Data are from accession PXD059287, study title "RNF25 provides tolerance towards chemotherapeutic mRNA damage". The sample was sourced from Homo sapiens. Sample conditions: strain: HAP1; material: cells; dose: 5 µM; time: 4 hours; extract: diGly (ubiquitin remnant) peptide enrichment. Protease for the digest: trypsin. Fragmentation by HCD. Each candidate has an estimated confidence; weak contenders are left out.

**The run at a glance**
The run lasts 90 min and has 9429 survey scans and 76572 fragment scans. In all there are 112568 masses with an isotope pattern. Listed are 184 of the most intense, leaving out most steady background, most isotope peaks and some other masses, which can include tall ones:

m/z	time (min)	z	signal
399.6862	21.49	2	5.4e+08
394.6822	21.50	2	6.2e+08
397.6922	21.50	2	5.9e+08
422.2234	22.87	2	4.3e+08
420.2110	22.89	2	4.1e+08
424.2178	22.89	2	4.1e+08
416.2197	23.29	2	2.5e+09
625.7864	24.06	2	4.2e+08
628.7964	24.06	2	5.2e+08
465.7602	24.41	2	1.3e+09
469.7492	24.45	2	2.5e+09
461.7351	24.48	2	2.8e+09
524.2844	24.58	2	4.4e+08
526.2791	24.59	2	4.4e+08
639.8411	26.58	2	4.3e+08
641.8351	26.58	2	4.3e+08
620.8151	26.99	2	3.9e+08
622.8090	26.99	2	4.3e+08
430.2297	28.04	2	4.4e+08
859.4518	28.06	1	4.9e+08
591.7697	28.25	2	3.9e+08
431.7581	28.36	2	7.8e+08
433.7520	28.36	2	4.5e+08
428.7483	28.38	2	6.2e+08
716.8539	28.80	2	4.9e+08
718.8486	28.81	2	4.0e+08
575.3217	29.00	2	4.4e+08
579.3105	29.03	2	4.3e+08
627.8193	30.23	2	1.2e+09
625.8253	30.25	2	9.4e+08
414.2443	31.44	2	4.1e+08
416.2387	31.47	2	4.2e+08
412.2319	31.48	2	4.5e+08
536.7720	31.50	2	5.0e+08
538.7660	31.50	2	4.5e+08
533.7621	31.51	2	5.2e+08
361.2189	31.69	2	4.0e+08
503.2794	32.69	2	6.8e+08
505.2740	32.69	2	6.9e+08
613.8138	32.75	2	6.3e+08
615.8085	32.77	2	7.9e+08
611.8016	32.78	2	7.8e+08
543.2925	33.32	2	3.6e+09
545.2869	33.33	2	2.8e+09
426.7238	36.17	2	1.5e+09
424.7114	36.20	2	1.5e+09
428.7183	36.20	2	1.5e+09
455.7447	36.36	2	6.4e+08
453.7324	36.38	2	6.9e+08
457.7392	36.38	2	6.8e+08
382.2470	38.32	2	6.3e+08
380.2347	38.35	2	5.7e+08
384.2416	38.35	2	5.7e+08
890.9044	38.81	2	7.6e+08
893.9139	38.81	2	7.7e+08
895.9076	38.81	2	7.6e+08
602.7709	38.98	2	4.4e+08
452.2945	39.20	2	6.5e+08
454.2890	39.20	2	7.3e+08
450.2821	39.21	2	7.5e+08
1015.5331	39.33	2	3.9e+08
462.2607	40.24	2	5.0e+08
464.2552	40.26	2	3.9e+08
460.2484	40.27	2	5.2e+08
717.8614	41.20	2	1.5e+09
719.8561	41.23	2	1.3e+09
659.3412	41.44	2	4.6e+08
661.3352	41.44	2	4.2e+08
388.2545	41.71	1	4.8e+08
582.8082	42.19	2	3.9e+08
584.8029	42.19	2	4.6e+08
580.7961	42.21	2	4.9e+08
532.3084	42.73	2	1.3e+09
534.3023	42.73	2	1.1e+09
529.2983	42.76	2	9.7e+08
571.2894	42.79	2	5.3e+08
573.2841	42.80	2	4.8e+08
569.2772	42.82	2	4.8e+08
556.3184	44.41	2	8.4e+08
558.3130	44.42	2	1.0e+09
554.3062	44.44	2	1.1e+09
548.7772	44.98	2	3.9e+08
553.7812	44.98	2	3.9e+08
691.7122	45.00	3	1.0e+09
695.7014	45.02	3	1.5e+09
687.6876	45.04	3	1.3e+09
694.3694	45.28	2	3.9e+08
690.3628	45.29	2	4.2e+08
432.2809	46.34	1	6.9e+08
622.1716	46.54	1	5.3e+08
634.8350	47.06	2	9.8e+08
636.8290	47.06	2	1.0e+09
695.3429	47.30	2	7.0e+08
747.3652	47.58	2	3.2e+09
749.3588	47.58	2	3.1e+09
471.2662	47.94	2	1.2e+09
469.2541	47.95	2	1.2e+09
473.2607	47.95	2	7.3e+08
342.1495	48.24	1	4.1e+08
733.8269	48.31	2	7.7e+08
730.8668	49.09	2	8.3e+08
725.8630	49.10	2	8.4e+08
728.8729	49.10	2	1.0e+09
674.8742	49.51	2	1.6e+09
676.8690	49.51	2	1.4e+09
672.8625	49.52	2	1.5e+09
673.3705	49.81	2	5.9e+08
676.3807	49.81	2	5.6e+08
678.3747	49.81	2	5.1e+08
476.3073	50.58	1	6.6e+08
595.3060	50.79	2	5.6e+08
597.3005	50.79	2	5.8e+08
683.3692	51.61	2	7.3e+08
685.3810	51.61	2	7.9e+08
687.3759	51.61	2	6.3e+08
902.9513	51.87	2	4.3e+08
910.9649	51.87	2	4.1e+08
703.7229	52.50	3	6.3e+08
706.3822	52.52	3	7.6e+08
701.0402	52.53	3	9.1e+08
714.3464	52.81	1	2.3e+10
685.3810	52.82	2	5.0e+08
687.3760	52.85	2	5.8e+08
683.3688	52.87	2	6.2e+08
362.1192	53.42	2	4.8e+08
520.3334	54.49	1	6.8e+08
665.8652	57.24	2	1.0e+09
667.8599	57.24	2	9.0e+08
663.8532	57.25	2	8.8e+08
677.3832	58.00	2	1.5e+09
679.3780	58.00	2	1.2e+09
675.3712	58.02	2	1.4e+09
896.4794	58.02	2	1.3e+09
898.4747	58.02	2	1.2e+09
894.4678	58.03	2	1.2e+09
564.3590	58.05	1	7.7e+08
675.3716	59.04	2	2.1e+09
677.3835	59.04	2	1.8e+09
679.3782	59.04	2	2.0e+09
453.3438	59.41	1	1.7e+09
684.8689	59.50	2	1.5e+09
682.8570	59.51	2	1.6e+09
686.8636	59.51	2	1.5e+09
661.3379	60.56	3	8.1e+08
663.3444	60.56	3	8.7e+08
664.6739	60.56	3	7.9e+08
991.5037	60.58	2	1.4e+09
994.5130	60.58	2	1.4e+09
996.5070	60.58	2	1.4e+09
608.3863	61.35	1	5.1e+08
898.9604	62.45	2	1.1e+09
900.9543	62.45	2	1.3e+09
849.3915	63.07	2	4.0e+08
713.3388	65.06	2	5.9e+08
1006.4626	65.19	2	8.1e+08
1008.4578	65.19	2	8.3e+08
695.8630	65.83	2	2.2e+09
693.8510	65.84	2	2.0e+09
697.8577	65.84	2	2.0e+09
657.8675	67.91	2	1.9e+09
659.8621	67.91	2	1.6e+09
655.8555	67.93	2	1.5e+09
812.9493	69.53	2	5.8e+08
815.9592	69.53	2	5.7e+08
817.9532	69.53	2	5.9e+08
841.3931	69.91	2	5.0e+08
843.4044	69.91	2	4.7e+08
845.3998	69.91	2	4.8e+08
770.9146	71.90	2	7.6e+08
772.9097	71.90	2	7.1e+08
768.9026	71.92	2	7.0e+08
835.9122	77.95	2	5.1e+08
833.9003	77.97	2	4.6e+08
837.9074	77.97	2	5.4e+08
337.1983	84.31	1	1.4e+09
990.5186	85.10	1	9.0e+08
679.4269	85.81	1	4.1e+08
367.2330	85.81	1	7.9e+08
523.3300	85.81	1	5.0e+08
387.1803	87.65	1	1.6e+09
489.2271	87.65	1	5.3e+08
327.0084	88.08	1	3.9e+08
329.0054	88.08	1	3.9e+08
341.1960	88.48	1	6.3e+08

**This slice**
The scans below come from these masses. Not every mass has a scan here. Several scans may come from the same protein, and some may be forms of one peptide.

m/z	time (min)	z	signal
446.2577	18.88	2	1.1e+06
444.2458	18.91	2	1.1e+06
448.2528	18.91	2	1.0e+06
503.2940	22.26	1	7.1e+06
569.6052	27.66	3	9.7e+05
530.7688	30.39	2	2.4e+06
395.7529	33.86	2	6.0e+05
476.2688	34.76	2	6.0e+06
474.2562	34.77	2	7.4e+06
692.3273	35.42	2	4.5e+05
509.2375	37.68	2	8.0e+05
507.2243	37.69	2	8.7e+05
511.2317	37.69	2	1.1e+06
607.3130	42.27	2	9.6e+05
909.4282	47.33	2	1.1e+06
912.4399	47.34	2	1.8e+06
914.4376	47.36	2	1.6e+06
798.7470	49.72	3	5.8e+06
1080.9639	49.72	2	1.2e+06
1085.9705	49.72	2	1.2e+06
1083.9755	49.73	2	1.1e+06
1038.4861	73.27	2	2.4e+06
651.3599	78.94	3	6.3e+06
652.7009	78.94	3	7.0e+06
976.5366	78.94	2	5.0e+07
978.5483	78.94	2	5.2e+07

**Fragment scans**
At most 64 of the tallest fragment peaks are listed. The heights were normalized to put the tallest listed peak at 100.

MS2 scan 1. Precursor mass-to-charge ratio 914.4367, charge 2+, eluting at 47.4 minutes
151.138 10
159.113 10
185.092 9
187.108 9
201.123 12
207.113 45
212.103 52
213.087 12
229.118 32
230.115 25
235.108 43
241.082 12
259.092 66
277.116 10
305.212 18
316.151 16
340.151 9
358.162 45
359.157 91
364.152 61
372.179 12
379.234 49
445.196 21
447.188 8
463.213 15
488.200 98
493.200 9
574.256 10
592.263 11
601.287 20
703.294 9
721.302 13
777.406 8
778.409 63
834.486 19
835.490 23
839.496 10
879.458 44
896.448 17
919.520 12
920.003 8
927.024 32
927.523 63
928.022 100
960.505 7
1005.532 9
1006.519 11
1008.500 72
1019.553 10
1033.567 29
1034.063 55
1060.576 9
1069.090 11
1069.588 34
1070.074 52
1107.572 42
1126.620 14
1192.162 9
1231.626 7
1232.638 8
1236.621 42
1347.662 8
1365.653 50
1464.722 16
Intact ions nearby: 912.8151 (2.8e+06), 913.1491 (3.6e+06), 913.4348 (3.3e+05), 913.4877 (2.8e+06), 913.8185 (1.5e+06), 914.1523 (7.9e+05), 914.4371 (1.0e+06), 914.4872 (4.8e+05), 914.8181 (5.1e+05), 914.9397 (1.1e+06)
Match: SFEVEEVETPNSTPPR[Label:13C(6)15N(4)] 0.99
Peak identities: a2 at 207.113, b2 at 235.108, internal EVE-H2O at 340.151, internal EVE at 358.162, b3 at 364.152, y3 at 379.234, b5-H2O at 574.256, b5 at 592.263, b6-H2O at 703.294, b6 at 721.302, y7 at 778.409, y8 at 879.458, y9 at 1008.500, y10 at 1107.572, y11 at 1236.621, y12 at 1365.653, y13 at 1464.722

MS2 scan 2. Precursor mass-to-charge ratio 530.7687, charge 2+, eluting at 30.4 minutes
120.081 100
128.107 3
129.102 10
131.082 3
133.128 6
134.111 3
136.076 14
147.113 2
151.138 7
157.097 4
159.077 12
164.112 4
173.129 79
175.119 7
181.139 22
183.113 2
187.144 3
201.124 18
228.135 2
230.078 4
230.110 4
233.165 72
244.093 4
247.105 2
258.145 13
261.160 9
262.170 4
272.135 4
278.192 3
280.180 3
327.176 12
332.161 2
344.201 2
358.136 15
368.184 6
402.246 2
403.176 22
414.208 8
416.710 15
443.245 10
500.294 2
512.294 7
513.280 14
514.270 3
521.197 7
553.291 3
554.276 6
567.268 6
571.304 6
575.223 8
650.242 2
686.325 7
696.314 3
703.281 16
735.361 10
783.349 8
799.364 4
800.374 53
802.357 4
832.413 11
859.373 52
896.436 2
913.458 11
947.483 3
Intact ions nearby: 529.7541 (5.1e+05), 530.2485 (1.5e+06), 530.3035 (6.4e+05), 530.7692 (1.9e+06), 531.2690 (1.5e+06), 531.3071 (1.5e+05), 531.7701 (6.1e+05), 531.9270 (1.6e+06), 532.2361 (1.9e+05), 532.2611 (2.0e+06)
Match: FINDQYEK[Label:2H(4)] 0.99
Peak identities: immonium F at 120.081, y1-H2O at 133.128, y1-NH3 at 134.111, immonium Y at 136.076, y1 at 151.138, internal IN at 228.135, internal ND at 230.078, a2 at 233.165, internal DQ at 244.093, b2 at 261.160, y2-H2O at 262.170, y2 at 280.180, internal NDQ at 358.136, y3 at 443.245, internal NDQY at 521.197, y4-H2O at 553.291, y4-NH3 at 554.276, y4 at 571.304, y5 at 686.325, y6-NH3 at 783.349, y6 at 800.374, y7-NH3 at 896.436, y7 at 913.458

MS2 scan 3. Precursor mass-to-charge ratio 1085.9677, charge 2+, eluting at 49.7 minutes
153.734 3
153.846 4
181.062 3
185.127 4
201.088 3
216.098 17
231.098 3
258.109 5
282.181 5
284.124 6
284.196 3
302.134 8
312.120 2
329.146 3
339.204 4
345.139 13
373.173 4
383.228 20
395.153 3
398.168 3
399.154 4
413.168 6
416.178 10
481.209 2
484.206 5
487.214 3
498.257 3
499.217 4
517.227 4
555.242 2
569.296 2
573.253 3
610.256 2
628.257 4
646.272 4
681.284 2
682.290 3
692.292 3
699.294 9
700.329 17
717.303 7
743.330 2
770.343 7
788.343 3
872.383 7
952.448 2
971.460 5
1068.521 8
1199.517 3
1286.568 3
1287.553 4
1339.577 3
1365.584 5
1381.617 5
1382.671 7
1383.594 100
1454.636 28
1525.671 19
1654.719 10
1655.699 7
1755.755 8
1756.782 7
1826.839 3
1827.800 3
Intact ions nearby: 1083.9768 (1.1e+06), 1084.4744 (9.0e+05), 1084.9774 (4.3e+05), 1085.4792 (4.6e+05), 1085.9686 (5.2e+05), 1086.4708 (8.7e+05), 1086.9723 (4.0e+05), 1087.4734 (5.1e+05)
Match: SQEATEAAPSC[+125.0477]VGDMADTPR[+10.0083] 0.90
Peak identities: y1 at 185.127, internal EA at 201.088, b2 at 216.098, internal TE at 231.098, internal QE at 258.109, y2 at 282.181, internal EAT-H2O at 284.124, internal EAT at 302.134, internal QEA at 329.146, b3 at 345.139, internal ATEA at 373.173, y3 at 383.228, b4-H2O at 398.168, b4-NH3 at 399.154, b4 at 416.178, y4 at 498.257, b5-H2O at 499.217, b5 at 517.227, y5 at 569.296, b6-H2O at 628.257, b6 at 646.272, y12 2+ at 692.292, b7-H2O at 699.294, y6 at 700.329, b7 at 717.303, b8-H2O at 770.343, b8 at 788.343, y8 at 872.383, y9 at 971.460, y10 at 1199.517, y12-H2O at 1365.584, y12 at 1383.594, y13 at 1454.636, y14 at 1525.671, y15 at 1654.719, b16-H2O at 1655.699, y16 at 1755.755

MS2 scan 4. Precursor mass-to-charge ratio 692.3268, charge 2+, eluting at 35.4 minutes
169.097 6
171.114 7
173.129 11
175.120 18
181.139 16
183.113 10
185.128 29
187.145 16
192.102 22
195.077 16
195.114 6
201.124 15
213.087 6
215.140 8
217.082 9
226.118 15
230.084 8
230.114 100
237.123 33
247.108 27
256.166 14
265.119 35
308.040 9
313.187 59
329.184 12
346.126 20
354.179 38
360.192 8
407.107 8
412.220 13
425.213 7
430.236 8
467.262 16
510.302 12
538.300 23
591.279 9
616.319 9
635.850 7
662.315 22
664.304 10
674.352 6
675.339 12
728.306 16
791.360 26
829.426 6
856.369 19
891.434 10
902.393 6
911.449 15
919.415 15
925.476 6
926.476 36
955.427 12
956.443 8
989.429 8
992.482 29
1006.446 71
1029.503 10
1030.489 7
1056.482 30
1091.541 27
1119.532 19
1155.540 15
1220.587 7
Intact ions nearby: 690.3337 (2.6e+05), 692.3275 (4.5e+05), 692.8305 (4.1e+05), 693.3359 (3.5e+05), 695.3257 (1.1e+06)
Match: YTISQEAYDQR[Label:13C(6)15N(4)] 0.99
Peak identities: y1 at 185.128, a2 at 237.123, b2-H2O at 247.108, b2 at 265.119, y2 at 313.187, internal ISQ at 329.184, b3-H2O at 360.192, y4 at 591.279, y5 at 662.315, y6 at 791.360, y7-NH3 at 902.393, y7 at 919.415, b8 at 956.443, y8-NH3 at 989.429, y8 at 1006.446, y9 at 1119.532, y10 at 1220.587

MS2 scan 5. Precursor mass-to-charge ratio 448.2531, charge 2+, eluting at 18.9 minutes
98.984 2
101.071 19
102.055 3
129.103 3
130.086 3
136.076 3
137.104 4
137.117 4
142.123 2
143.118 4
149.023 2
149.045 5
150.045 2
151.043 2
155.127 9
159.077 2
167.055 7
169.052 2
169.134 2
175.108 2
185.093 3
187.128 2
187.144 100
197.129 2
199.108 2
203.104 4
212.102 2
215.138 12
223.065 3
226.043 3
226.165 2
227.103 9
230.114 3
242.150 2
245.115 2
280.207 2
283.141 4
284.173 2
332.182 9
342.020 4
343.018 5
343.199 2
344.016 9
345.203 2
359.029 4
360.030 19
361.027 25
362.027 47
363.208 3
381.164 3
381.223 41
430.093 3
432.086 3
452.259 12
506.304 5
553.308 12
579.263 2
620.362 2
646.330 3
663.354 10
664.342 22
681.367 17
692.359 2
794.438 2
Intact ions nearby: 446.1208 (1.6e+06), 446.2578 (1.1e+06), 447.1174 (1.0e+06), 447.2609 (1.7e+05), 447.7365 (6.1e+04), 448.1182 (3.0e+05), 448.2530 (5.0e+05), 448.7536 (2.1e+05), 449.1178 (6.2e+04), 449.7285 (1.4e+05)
Match: TLQTAPEK[Label:13C(6)15N(2)] 0.99
Peak identities: immonium Q at 101.071, immonium E at 102.055, y1-H2O at 137.117, y1 at 155.127, a2 at 187.144, b2-H2O at 197.129, internal PE-CO at 199.108, internal QT-H2O at 212.102, b2 at 215.138, internal PE at 227.103, internal QT at 230.114, internal LQ at 242.150, y2 at 284.173, y6-H2O 2+ at 332.182, b3 at 343.199, y3-H2O at 363.208, y3 at 381.223, y4 at 452.259, y5 at 553.308, y6-H2O at 663.354, y6-NH3 at 664.342, y6 at 681.367

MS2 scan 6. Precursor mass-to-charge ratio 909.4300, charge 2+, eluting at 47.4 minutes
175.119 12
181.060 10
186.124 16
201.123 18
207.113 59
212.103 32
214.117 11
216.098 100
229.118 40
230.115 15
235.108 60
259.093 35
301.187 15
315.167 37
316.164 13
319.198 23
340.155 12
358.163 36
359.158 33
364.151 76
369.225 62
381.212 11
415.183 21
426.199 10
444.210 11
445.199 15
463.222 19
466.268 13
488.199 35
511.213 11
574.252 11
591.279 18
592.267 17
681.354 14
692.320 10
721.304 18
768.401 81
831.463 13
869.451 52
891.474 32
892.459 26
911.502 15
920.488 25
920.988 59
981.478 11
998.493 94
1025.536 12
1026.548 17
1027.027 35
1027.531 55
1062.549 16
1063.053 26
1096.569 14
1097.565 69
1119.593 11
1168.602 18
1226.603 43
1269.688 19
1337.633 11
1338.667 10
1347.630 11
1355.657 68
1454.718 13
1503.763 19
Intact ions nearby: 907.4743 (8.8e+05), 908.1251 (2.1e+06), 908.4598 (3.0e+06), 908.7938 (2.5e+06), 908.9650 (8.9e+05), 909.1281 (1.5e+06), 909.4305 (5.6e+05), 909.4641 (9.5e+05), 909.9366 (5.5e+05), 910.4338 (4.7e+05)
Compared with scan 1, this peptide measures about 10.01 Da lighter. Recurring here: scan 1's b2, b3, b5 and b6. Moved by the same mass: scan 1's y3 to 369.225, y7 to 768.401, y8 to 869.451, y9 to 998.493, y10 to 1097.565.
Match: SFEVEEVETPNSTPPR 0.99
Peak identities: y1 at 175.119, internal EV-CO at 201.123, a2 at 207.113, internal PN at 212.103, internal EV at 229.118, b2 at 235.108, internal EE at 259.093, internal EVE at 358.163, b3 at 364.151, y3 at 369.225, b4 at 463.222, b5-H2O at 574.252, b5 at 592.267, b6 at 721.304, y7 at 768.401, y8 at 869.451, y9 at 998.493, y10 at 1097.565, y11 at 1226.603, y12-H2O at 1337.633, y12 at 1355.657, y13 at 1454.718

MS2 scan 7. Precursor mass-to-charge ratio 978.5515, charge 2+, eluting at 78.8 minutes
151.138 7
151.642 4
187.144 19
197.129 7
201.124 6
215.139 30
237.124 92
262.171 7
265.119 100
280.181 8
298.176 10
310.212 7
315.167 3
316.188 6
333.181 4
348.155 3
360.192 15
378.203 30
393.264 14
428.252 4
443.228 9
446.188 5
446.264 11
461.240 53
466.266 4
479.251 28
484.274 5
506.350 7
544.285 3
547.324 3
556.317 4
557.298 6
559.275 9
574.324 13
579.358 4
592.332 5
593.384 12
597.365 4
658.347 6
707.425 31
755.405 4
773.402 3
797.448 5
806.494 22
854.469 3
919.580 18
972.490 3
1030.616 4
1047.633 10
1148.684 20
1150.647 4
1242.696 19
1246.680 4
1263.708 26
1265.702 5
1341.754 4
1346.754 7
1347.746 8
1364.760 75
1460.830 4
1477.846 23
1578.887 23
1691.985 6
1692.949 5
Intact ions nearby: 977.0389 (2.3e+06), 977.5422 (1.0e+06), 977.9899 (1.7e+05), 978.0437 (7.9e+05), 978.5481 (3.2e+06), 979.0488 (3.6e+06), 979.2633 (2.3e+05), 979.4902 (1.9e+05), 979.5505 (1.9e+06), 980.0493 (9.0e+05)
Match: TYLTITDTQLVNSLLEK[Label:2H(4)] 0.99
Peak identities: y1 at 151.138, internal LT-CO at 187.144, internal LT-H2O at 197.129, internal SL at 201.124, internal LT at 215.139, a2 at 237.124, y2-H2O at 262.171, b2 at 265.119, y2 at 280.181, internal TIT-H2O at 298.176, internal NSL at 315.167, internal TIT at 316.188, b3-H2O at 360.192, b3 at 378.203, y3 at 393.264, internal NSLL at 428.252, internal TDTQ at 446.188, b4-H2O at 461.240, b4 at 479.251, y4 at 506.350, b5-H2O at 574.324, b5 at 592.332, y5 at 593.384, y6 at 707.425, y7 at 806.494, y8 at 919.580, y9-NH3 at 1030.616, y9 at 1047.633, y10 at 1148.684, y11-NH3 at 1246.680, y11 at 1263.708, y12-H2O at 1346.754, y12-H2O isotope at 1347.746, y12 at 1364.760, y13-NH3 at 1460.830, y13 at 1477.846, y14 at 1578.887, y15 at 1691.985

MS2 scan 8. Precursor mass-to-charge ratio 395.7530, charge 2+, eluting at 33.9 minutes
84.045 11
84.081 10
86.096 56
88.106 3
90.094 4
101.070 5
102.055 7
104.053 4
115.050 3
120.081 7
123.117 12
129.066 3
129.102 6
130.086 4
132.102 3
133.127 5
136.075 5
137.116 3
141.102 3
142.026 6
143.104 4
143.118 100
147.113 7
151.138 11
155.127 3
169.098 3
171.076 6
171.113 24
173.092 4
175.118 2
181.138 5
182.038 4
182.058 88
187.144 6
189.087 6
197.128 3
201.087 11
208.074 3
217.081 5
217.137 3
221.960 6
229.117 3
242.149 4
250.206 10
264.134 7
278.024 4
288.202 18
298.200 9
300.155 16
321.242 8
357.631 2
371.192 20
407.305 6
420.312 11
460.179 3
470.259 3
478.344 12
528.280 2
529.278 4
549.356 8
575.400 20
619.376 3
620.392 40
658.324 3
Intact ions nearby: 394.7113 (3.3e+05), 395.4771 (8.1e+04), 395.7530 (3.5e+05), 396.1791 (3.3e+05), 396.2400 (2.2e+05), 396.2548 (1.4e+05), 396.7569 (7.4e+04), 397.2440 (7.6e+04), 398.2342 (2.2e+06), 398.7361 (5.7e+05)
Match: GLAEVAVK[Label:2H(4)] 0.99
Peak identities: immonium E-H2O at 84.045, immonium L/I at 86.096, immonium E at 102.055, y1-H2O at 133.127, a2 at 143.118, y1 at 151.138, b2 at 171.113, internal AE-CO at 173.092, internal AE at 201.087, internal EV at 229.117, b3 at 242.149, y2 at 250.206, internal AEV at 300.155, y3 at 321.242, b4 at 371.192, y4 at 420.312, b5 at 470.259, y5 at 549.356, y6 at 620.392

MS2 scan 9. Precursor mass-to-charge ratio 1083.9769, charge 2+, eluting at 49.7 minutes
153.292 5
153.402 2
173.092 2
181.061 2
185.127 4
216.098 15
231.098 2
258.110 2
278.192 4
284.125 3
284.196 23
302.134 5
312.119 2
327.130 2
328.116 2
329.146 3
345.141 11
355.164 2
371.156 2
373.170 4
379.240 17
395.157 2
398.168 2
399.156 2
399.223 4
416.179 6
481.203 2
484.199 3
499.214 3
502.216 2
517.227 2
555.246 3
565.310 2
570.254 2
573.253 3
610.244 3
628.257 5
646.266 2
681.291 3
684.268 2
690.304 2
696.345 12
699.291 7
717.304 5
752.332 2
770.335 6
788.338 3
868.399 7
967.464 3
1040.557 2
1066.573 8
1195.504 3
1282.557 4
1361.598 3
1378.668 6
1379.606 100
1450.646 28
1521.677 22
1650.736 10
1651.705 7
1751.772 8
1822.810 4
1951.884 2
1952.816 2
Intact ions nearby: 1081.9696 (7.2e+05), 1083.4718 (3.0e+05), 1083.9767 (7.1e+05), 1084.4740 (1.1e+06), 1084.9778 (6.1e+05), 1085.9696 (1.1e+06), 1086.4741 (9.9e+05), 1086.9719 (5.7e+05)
Against scan 3, the neutral mass is about 3.98 Da lighter. Recurring here: that scan's b2, b3, b4, b5, b6, b7 and b8. Moved by the same mass: scan 3's y2 to 278.192, y3 to 379.240, y5 to 565.310, y6 to 696.345, y8 to 868.399.
Match: SQEATEAAPSC[+125.0477]VGDMADTPR[+6.0201] 0.90
Peak identities: internal AT at 173.092, b2 at 216.098, internal TE at 231.098, internal QE at 258.110, y2 at 278.192, internal EAT-H2O at 284.125, internal EAT at 302.134, b3-H2O at 327.130, b3-NH3 at 328.116, internal QEA at 329.146, b3 at 345.141, internal ATEA at 373.170, y3 at 379.240, b4-H2O at 398.168, b4-NH3 at 399.156, b4 at 416.179, b5-H2O at 499.214, b5 at 517.227, y5 at 565.310, b6-H2O at 628.257, b6 at 646.266, y12-H2O 2+ at 681.291, internal PSC[+125.0477]VGD at 684.268, y12 2+ at 690.304, y6 at 696.345, b7-H2O at 699.291, b7 at 717.304, y14-H2O 2+ at 752.332, b8-H2O at 770.335, b8 at 788.338, y8 at 868.399, y9 at 967.464, y10 at 1195.504, y11 at 1282.557, y12-H2O at 1361.598, y12 at 1379.606, y13 at 1450.646, y14 at 1521.677, y15 at 1650.736, y16 at 1751.772, y17 at 1822.810

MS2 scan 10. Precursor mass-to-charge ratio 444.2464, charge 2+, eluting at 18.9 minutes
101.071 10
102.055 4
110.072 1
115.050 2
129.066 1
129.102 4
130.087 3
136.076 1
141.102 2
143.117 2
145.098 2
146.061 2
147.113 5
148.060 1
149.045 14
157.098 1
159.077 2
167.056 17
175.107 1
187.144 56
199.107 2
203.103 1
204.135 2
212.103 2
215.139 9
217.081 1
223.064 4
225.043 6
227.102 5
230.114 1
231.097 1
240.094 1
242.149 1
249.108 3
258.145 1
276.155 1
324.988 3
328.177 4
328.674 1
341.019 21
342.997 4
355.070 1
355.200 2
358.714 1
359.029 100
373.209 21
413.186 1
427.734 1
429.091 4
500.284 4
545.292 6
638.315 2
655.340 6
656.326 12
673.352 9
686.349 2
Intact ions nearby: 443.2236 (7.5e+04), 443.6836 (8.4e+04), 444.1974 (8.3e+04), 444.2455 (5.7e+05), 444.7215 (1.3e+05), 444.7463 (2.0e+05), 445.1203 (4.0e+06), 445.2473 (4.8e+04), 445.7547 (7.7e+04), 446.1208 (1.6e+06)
Compared with scan 5, the neutral mass is about 8.01 Da lighter. Recurring here: scan 5's b2. Shifted by that mass: that scan's y1 to 147.113, y2 to 276.155, y3 to 373.209, y5 to 545.292, y6 to 673.352.
Match: TLQTAPEK 0.99
Peak identities: immonium Q at 101.071, immonium E at 102.055, y1-H2O at 129.102, y1-NH3 at 130.087, y1 at 147.113, a2 at 187.144, b2 at 215.139, y2-H2O at 258.145, y2 at 276.155, y6-H2O 2+ at 328.177, y3-H2O at 355.200, y3 at 373.209, y5 at 545.292, y6-H2O at 655.340, y6-NH3 at 656.326, y6 at 673.352

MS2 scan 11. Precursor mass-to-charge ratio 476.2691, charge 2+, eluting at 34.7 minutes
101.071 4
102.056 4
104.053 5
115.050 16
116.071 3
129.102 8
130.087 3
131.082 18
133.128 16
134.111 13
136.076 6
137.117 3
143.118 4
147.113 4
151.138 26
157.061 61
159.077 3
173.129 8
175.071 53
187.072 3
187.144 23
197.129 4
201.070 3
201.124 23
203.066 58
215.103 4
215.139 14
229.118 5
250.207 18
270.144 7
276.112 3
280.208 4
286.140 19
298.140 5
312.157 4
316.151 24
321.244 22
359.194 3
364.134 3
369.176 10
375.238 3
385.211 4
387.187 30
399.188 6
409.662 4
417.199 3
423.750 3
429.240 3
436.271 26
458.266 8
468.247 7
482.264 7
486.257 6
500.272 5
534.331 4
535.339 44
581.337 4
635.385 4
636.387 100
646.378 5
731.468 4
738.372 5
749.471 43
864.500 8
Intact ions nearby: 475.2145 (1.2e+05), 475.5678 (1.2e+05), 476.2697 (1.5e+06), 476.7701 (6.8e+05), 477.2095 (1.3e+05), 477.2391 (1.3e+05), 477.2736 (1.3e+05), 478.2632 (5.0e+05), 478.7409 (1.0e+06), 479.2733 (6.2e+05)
Match: SDLTVDAVK[Label:2H(4)] 0.99
Peak identities: y1-H2O at 133.128, y1-NH3 at 134.111, y1 at 151.138, internal DA-CO at 159.077, internal TV-CO at 173.129, a2 at 175.071, internal DA at 187.072, internal LT-CO at 187.144, internal LT-H2O at 197.129, internal TV at 201.124, b2 at 203.066, internal VD at 215.103, internal LT at 215.139, internal DL at 229.118, y2 at 250.207, internal VDA at 286.140, b3-H2O at 298.140, b3 at 316.151, y3 at 321.244, y7 2+ at 375.238, internal VDAV at 385.211, internal TVDA at 387.187, b4-H2O at 399.188, b4 at 417.199, y8-H2O 2+ at 423.750, y4 at 436.271, y5 at 535.339, y6 at 636.387, y7-H2O at 731.468, y7 at 749.471, y8 at 864.500

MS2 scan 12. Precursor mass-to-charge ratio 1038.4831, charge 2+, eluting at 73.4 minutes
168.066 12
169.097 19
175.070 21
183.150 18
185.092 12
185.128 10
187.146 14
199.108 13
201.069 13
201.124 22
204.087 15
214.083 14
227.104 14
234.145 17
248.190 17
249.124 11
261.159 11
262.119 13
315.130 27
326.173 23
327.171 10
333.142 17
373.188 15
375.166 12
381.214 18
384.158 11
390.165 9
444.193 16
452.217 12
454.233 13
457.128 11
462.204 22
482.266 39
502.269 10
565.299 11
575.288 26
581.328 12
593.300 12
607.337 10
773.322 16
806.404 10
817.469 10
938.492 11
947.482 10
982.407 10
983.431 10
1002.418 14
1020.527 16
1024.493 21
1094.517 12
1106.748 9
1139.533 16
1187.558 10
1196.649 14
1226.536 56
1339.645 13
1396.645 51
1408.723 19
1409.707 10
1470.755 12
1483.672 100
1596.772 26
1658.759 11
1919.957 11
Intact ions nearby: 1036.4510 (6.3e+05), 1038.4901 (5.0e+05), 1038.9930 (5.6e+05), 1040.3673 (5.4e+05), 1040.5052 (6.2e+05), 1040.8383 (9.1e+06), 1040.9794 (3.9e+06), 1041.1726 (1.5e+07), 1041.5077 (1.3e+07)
Match: SSGTFLSGLSDC[+125.0477]TNVTFSK 0.90
Peak identities: b2 at 175.070, internal LS at 201.124, b3-H2O at 214.083, y2 at 234.145, internal TF at 249.124, internal FL at 261.159, b4-H2O at 315.130, b4 at 333.142, y3 at 381.214, b5-H2O at 462.204, y4 at 482.266, a6 at 565.299, b6-H2O at 575.288, y5 at 581.328, b6 at 593.300, y8 at 1024.493, y10 at 1226.536, y11 at 1339.645, y12 at 1396.645, y13 at 1483.672, y14 at 1596.772

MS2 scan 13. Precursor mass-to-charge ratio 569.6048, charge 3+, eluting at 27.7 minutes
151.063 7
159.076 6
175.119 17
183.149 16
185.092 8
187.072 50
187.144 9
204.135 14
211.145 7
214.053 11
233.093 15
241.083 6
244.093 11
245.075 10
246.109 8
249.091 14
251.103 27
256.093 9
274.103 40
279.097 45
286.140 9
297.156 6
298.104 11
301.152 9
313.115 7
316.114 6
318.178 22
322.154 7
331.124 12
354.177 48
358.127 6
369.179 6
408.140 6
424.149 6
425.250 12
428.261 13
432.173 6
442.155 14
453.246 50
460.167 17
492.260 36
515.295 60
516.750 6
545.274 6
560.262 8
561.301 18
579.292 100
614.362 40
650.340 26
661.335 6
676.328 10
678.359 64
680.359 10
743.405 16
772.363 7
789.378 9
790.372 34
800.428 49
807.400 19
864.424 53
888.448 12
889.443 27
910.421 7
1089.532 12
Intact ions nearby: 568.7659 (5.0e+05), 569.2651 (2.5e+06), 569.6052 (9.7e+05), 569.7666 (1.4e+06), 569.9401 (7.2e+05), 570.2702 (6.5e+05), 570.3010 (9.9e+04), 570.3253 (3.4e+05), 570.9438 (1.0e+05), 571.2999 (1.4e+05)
Match: YDEPLGK[GG]NDGSVNGK 0.99
Peak identities: y2 at 204.135, a2 at 251.103, b2 at 279.097, y3-NH3 at 301.152, y3 at 318.178, b3 at 408.140, y10 2+ at 545.274, y6 at 561.301, y12 2+ at 650.340, y7 at 676.328, y8 at 790.372, y10 at 1089.532
Likely also present: SGEGEVSGLM[Oxidation]R, charge 2, m/z 569.27; its peaks: y1 at 175.119, b3 at 274.103, y2 at 322.154, b4 at 331.124, b5 at 460.167, y4 at 492.260, y5 at 579.292, y6 at 678.359, y7 at 807.400, y8 at 864.424

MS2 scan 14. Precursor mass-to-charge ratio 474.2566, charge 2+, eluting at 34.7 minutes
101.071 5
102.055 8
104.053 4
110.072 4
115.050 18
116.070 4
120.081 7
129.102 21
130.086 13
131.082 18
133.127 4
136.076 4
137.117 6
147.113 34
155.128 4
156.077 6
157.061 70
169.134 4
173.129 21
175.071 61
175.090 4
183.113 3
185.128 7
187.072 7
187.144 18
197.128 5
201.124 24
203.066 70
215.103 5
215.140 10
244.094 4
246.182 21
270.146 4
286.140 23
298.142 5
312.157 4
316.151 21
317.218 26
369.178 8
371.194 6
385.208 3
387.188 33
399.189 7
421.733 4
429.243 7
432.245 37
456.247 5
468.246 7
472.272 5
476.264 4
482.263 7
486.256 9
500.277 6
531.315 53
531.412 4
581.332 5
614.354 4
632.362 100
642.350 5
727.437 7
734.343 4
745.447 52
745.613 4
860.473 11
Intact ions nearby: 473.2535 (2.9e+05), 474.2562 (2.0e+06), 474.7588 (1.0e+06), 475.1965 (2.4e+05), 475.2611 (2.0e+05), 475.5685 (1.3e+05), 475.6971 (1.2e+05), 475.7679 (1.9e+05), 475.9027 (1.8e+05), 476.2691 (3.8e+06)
Compared with scan 11, this peptide measures about 4.02 Da lighter. The peaks in common include scan 11's b2 and b3. Shifted by that mass: that scan's y1 to 147.113, y2 to 246.182, y3 to 317.218, y4 to 432.245, y5 to 531.315.
Match: SDLTVDAVK 0.99
Peak identities: y1-H2O at 129.102, y1-NH3 at 130.086, y1 at 147.113, internal TV-CO at 173.129, a2 at 175.071, internal TV-H2O at 183.113, internal DA at 187.072, internal LT-CO at 187.144, internal LT-H2O at 197.128, internal TV at 201.124, b2 at 203.066, internal VD at 215.103, internal LT at 215.140, y2 at 246.182, internal VDA at 286.140, b3-H2O at 298.142, b3 at 316.151, y3 at 317.218, internal VDAV at 385.208, internal TVDA at 387.188, b4-H2O at 399.189, y8-H2O 2+ at 421.733, y4 at 432.245, y5 at 531.315, y6-H2O at 614.354, y6 at 632.362, y7-H2O at 727.437, y7 at 745.447, y8 at 860.473

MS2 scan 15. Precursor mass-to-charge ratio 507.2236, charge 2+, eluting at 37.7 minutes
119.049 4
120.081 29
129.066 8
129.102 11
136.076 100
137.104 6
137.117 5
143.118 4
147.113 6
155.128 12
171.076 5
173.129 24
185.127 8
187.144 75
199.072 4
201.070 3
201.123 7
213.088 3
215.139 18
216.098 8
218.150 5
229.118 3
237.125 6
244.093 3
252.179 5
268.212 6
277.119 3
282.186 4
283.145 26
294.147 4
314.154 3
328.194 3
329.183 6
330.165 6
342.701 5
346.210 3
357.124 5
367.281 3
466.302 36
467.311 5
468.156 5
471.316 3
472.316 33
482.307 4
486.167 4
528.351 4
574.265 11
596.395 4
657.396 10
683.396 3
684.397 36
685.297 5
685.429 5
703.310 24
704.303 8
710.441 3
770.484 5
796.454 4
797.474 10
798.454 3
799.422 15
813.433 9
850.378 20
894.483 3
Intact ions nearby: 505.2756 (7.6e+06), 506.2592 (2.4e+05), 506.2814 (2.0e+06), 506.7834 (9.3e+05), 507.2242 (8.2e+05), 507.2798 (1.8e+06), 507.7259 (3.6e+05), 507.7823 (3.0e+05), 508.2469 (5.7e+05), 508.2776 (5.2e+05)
Match: YFEC[+125.0477]QAK 0.90
Peak identities: immonium F at 120.081, y1-H2O at 129.102, immonium Y at 136.076, y1 at 147.113, y2-NH3 at 201.123, y2 at 218.150, a2 at 283.145, y3-NH3 at 329.183, y3 at 346.210, internal EC[+125.0477]Q-H2O at 468.156, internal EC[+125.0477]Q at 486.167, y4 at 574.265, y5-H2O at 685.297, y5 at 703.310, y6 at 850.378

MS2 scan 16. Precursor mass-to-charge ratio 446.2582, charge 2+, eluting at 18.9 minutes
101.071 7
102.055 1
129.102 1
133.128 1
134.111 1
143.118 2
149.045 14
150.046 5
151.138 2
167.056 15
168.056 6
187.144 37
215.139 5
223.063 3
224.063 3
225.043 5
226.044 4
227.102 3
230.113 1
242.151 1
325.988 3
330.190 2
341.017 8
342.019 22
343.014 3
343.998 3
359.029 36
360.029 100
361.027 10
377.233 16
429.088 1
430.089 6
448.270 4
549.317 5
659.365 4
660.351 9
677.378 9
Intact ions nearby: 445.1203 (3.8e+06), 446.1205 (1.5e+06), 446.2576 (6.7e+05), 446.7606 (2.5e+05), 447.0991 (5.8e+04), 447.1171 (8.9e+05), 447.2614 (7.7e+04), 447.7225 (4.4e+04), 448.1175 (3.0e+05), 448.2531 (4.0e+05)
Relative to scan 10, this peptide measures about 4.02 Da heavier. The peaks in common include that scan's b2. Moved by the same mass: scan 10's y1 to 151.138, y3 to 377.233, y5 to 549.317, y6 to 677.378.
Match: TLQTAPEK[Label:2H(4)] 0.99
Peak identities: immonium Q at 101.071, immonium E at 102.055, y1-H2O at 133.128, y1-NH3 at 134.111, y1 at 151.138, a2 at 187.144, b2 at 215.139, y6-H2O 2+ at 330.190, y3 at 377.233, y4 at 448.270, y5 at 549.317, y6-H2O at 659.365, y6-NH3 at 660.351, y6 at 677.378

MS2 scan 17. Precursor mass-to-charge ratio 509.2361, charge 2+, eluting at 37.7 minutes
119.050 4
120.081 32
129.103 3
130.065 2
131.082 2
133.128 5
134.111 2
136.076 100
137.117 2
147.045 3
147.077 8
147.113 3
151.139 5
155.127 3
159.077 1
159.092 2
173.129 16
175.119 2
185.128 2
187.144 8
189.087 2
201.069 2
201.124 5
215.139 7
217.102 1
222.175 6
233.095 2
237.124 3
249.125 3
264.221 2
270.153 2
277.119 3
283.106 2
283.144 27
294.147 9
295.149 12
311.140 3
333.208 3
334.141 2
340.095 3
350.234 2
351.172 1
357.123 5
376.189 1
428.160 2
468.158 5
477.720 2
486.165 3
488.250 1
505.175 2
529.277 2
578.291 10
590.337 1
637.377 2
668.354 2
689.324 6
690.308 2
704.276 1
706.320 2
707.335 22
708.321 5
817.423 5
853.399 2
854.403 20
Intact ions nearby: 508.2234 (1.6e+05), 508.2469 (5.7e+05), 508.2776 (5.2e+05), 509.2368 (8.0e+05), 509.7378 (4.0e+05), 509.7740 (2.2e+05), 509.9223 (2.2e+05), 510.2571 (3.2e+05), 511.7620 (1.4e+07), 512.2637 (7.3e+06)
Against scan 15, this peptide measures about 4.03 Da heavier. Shifted by that mass: that scan's y1 to 151.139, y2 to 222.175, y3 to 350.234, y4 to 578.291, y5 to 707.335.
Match: YFEC[+125.0477]QAK[+4.0251] 0.90
Peak identities: immonium F at 120.081, y1-H2O at 133.128, y1-NH3 at 134.111, immonium Y at 136.076, y1 at 151.139, y2 at 222.175, internal FE-CO at 249.125, internal FE at 277.119, a2 at 283.144, b2 at 311.140, y3-NH3 at 333.208, y3 at 350.234, internal C[+125.0477]Q at 357.123, internal C[+125.0477]QA at 428.160, internal EC[+125.0477]Q-H2O at 468.158, internal EC[+125.0477]Q at 486.165, internal FEC[+125.0477] at 505.175, y4 at 578.291, y5-H2O at 689.324, y5-NH3 at 690.308, y5 at 707.335, y6 at 854.403

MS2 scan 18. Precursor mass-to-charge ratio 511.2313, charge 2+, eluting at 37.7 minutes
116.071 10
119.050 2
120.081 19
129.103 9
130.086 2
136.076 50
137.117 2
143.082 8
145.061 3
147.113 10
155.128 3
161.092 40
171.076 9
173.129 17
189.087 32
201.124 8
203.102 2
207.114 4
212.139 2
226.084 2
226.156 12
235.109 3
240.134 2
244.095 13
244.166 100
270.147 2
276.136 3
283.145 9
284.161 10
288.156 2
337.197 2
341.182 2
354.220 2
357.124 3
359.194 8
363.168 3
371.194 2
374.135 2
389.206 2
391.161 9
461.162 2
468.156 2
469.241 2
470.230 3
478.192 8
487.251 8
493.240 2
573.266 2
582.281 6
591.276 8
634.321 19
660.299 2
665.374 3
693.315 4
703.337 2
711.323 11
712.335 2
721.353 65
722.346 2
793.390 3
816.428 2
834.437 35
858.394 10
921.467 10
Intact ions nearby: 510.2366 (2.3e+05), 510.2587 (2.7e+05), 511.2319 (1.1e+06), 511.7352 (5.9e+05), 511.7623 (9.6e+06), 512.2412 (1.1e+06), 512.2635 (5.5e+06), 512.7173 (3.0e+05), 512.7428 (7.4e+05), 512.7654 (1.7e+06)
Relative to scan 15, this peptide measures about 8.02 Da heavier. Moved by the same mass: that scan's y1 to 155.128, y3 to 354.220, y4 to 582.281, y5 to 711.323, y6 to 858.394.
Match: YFEC[+125.0477]QAK[+8.0142] 0.90
Peak identities: immonium F at 120.081, immonium Y at 136.076, y1-H2O at 137.117, y1 at 155.128, a2 at 283.145, y3-NH3 at 337.197, y3 at 354.220, y4 at 582.281, y5-H2O at 693.315, y5 at 711.323, y6 at 858.394

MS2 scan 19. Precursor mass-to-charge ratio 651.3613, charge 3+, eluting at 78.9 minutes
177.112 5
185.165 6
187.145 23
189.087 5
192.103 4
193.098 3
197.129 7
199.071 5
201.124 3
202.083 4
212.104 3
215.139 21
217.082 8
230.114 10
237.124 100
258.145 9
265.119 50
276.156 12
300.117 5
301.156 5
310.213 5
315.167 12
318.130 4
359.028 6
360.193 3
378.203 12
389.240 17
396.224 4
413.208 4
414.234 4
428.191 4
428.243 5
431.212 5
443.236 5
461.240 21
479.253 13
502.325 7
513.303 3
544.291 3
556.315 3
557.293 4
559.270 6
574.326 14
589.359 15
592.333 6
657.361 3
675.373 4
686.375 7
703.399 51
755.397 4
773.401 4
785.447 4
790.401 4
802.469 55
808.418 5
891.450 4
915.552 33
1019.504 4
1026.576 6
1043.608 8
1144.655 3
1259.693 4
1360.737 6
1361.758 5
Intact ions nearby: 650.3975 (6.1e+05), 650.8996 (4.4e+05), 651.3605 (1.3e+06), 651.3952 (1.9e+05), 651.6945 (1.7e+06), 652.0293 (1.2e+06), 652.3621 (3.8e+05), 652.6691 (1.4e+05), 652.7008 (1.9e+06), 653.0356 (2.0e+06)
Relative to scan 7, this peptide measures about 4.03 Da lighter. Recurring here: that scan's b2, b3, b4 and b5. Shifted by that mass: that scan's y2 to 276.156, y3 to 389.240, y4 to 502.325, y5 to 589.359, y6 to 703.399.
Match: TYLTITDTQLVNSLLEK 0.99
Peak identities: internal LT-CO at 187.145, internal TD-CO at 189.087, internal LT-H2O at 197.129, internal TD-H2O at 199.071, internal SL at 201.124, internal NS at 202.083, internal TQ-H2O at 212.104, internal LT at 215.139, internal TD at 217.082, internal TQ at 230.114, a2 at 237.124, y2-H2O at 258.145, b2 at 265.119, y2 at 276.156, internal TDT-H2O at 300.117, internal NSL at 315.167, internal TDT at 318.130, b3-H2O at 360.193, b3 at 378.203, y3 at 389.240, internal LVNS at 414.234, internal TITD at 431.212, b4-H2O at 461.240, b4 at 479.253, y4 at 502.325, y9-H2O 2+ at 513.303, b5-H2O at 574.326, y5 at 589.359, b5 at 592.333, b6-H2O at 675.373, y6-NH3 at 686.375, y6 at 703.399, y7-NH3 at 785.447, b7-H2O at 790.401, y7 at 802.469, b7 at 808.418, b8-H2O at 891.450, y8 at 915.552, b9-H2O at 1019.504, y9-NH3 at 1026.576, y9 at 1043.608, y10 at 1144.655, y11 at 1259.693, y12 at 1360.737

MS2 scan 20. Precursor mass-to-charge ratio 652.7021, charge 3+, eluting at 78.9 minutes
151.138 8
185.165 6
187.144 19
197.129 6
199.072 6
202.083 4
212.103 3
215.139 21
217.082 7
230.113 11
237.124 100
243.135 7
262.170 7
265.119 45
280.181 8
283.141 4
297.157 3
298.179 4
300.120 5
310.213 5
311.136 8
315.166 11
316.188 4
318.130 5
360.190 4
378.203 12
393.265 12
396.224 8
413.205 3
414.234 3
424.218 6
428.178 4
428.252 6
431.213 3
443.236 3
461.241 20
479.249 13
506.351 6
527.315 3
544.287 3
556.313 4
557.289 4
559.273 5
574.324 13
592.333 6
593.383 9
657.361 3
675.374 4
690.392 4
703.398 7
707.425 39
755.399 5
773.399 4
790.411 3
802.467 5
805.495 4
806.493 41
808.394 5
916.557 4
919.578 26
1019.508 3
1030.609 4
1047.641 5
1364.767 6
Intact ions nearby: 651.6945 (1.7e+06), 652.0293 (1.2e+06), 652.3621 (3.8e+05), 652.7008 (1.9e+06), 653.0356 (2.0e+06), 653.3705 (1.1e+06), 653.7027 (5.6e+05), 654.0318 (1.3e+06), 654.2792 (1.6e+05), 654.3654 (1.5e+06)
Same neutral mass as scan 7, at another charge and at about the same time. Recurring here: scan 7's y3, y4, y5, y6, y7, y8, y9 and y12.
Match: TYLTITDTQLVNSLLEK[Label:2H(4)] 0.99
Peak identities: y1 at 151.138, internal LT-CO at 187.144, internal LT-H2O at 197.129, internal TD-H2O at 199.072, internal NS at 202.083, internal TQ-H2O at 212.103, internal LT at 215.139, internal TD at 217.082, internal TQ at 230.113, a2 at 237.124, internal LE at 243.135, y2-H2O at 262.170, b2 at 265.119, y2 at 280.181, internal NSL-H2O at 297.157, internal TIT-H2O at 298.179, internal TDT-H2O at 300.120, internal NSL at 315.166, internal TIT at 316.188, internal TDT at 318.130, b3-H2O at 360.190, b3 at 378.203, y3 at 393.265, internal LVNS at 414.234, internal NSLL at 428.252, internal TITD at 431.213, b4-H2O at 461.241, b4 at 479.249, y4 at 506.351, b5-H2O at 574.324, b5 at 592.333, y5 at 593.383, b6-H2O at 675.374, y6-NH3 at 690.392, y6 at 707.425, y7 at 806.493, y8 at 919.578, b9-H2O at 1019.508, y9-NH3 at 1030.609, y9 at 1047.641, y12 at 1364.767

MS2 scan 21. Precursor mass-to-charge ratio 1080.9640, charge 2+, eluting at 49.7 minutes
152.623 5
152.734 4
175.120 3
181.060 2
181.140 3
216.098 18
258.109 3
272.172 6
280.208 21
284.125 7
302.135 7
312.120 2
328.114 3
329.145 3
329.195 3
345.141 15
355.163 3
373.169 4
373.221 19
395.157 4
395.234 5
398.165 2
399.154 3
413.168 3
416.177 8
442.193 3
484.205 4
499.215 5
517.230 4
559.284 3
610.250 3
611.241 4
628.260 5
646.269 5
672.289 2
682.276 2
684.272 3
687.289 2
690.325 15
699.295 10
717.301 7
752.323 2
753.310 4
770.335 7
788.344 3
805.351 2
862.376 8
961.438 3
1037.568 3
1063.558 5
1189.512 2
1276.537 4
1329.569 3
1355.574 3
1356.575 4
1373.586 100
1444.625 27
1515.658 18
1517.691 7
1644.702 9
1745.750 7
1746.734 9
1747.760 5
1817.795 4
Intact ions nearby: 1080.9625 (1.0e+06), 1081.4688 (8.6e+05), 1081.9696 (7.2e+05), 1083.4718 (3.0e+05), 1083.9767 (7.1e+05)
Relative to scan 9, the neutral mass is about 6.03 Da lighter. Recurring here: scan 9's b2, b3, b4, b5, b6, b7 and b8. Shifted by that mass: that scan's y2 to 272.172, y3 to 373.221, y5 to 559.284, y6 to 690.325, y8 to 862.376.
Match: SQEATEAAPSC[+125.0477]VGDMADTPR 0.90
Peak identities: y1 at 175.120, b2 at 216.098, internal QE at 258.109, y2 at 272.172, internal EAT-H2O at 284.125, internal EAT at 302.135, b3-NH3 at 328.114, internal QEA at 329.145, b3 at 345.141, internal ATEA at 373.169, y3 at 373.221, b4-H2O at 398.165, b4-NH3 at 399.154, b4 at 416.177, b5-H2O at 499.215, b5 at 517.230, y5 at 559.284, b6-H2O at 628.260, b6 at 646.269, internal PSC[+125.0477]VGD at 684.272, y12 2+ at 687.289, y6 at 690.325, b7-H2O at 699.295, b7 at 717.301, b8-H2O at 770.335, b8 at 788.344, y7 at 805.351, y8 at 862.376, y9 at 961.438, y11 at 1276.537, y12-H2O at 1355.574, b13 at 1356.575, y12 at 1373.586, y13 at 1444.625, y14 at 1515.658, y15 at 1644.702, y16 at 1745.750

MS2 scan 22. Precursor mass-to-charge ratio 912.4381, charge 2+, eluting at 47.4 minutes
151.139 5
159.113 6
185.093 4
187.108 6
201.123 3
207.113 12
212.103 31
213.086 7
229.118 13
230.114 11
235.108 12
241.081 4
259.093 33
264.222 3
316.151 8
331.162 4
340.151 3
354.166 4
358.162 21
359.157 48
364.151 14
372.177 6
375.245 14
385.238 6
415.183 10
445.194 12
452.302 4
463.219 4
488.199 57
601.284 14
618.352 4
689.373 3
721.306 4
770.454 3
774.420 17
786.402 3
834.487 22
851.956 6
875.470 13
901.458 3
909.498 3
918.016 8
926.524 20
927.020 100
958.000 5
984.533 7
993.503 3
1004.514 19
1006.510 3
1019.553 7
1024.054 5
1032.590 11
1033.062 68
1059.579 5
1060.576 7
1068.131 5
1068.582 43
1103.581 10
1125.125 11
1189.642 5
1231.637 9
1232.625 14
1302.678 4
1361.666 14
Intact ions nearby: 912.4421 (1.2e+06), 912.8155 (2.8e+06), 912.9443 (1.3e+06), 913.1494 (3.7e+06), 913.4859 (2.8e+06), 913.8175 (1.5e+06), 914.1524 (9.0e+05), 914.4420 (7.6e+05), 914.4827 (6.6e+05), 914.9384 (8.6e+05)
Against scan 6, this peptide measures about 6.02 Da heavier. Recurring here: that scan's b2, b3, b4 and b6. Shifted by that mass: scan 6's y3 to 375.245, y7 to 774.420, y8 to 875.470, y9 to 1004.514, y10 to 1103.581.
Match: SFEVEEVETPNSTPPR[Label:13C(6)] 0.99
Peak identities: a2 at 207.113, b2 at 235.108, b3 at 364.151, y3 at 375.245, b4 at 463.219, b6 at 721.306, y7 at 774.420, y8 at 875.470, y9 at 1004.514, y10 at 1103.581, y11 at 1232.625, y12 at 1361.666

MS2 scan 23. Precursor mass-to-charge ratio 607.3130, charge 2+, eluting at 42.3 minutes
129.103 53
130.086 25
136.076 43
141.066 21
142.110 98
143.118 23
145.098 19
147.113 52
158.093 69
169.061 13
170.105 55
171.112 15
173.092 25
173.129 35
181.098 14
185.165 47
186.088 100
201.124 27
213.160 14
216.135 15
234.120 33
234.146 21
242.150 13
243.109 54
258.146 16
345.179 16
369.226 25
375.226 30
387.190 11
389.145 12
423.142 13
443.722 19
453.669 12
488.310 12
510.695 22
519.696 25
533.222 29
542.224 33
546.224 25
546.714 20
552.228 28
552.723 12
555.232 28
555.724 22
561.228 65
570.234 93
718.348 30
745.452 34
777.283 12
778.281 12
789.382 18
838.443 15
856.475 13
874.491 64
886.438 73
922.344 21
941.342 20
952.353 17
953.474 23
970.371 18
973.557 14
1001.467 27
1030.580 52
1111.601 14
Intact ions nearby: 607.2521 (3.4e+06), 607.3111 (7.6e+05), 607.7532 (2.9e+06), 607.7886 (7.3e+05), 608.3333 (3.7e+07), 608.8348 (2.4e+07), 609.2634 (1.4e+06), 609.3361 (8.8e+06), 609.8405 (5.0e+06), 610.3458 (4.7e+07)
Match: VLDPASSDFTR[Label:13C(6)] 0.70
Peak identities: a2 at 185.165, b2 at 213.160, y8 2+ at 443.722, y6 at 718.348, y7 at 789.382, y8 at 886.438, y9 at 1001.467

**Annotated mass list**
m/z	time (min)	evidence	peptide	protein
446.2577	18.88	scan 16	TLQTAPEK[Label:2H(4)]	NOC3L
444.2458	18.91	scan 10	TLQTAPEK	NOC3L
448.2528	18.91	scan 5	TLQTAPEK[Label:13C(6)15N(2)]	NOC3L
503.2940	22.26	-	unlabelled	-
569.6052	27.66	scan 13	YDEPLGK[GG]NDGSVNGK	TBCB
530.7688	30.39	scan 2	FINDQYEK[Label:2H(4)]	SEPTIN9
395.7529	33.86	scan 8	GLAEVAVK[Label:2H(4)]	NOC3L
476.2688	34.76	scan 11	SDLTVDAVK[Label:2H(4)]	RRP12
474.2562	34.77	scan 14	SDLTVDAVK	RRP12
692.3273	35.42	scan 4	YTISQEAYDQR[Label:13C(6)15N(4)]	TBCB
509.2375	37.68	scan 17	YFEC[+125.0477]QAK[+4.0251]	TBCB
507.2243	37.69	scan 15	YFEC[+125.0477]QAK	TBCB
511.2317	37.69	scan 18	YFEC[+125.0477]QAK[+8.0142]	TBCB
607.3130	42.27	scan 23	VLDPASSDFTR[Label:13C(6)] (uncertain)	RRP12, if the peptide is right
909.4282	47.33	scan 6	SFEVEEVETPNSTPPR	SEPTIN9
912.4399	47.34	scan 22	SFEVEEVETPNSTPPR[Label:13C(6)]	SEPTIN9
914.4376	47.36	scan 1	SFEVEEVETPNSTPPR[Label:13C(6)15N(4)]	SEPTIN9
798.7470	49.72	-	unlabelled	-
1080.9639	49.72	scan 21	SQEATEAAPSC[+125.0477]VGDMADTPR	SEPTIN9
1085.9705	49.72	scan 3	SQEATEAAPSC[+125.0477]VGDMADTPR[+10.0083]	SEPTIN9
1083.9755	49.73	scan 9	SQEATEAAPSC[+125.0477]VGDMADTPR[+6.0201]	SEPTIN9
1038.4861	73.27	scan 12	SSGTFLSGLSDC[+125.0477]TNVTFSK	RRP12
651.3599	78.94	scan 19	TYLTITDTQLVNSLLEK	RRP12
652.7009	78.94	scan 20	TYLTITDTQLVNSLLEK[Label:2H(4)]	RRP12
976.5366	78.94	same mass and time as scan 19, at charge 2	TYLTITDTQLVNSLLEK	RRP12
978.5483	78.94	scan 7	TYLTITDTQLVNSLLEK[Label:2H(4)]	RRP12

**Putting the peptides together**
- Scans 1, 2, 3, 6, 9, 21 and 22: 3 peptides of Septin-9 (SEPTIN9, Q9UHD8). These scans cover residues 30-45, 238-257 and 382-389 of its 586 residues.
- Scans 4, 13, 15, 17 and 18: 3 peptides of Tubulin-folding cofactor B (TBCB, Q99426). These scans cover residues 107-117, 197-211 and 213-219 of its 244 residues.
- Scans 5, 8, 10 and 16: 2 peptides of Nucleolar complex protein 3 homolog (NOC3L, Q8WTT2). These scans cover residues 140-147 and 337-344 of its 800 residues.
- Scans 7, 11, 12, 14, 19 and 20: 3 peptides of RRP12-like protein (RRP12, Q5JTH9). These scans cover residues 49-57, 91-109 and 719-735 of its 1297 residues. Scan 23 may belong here too.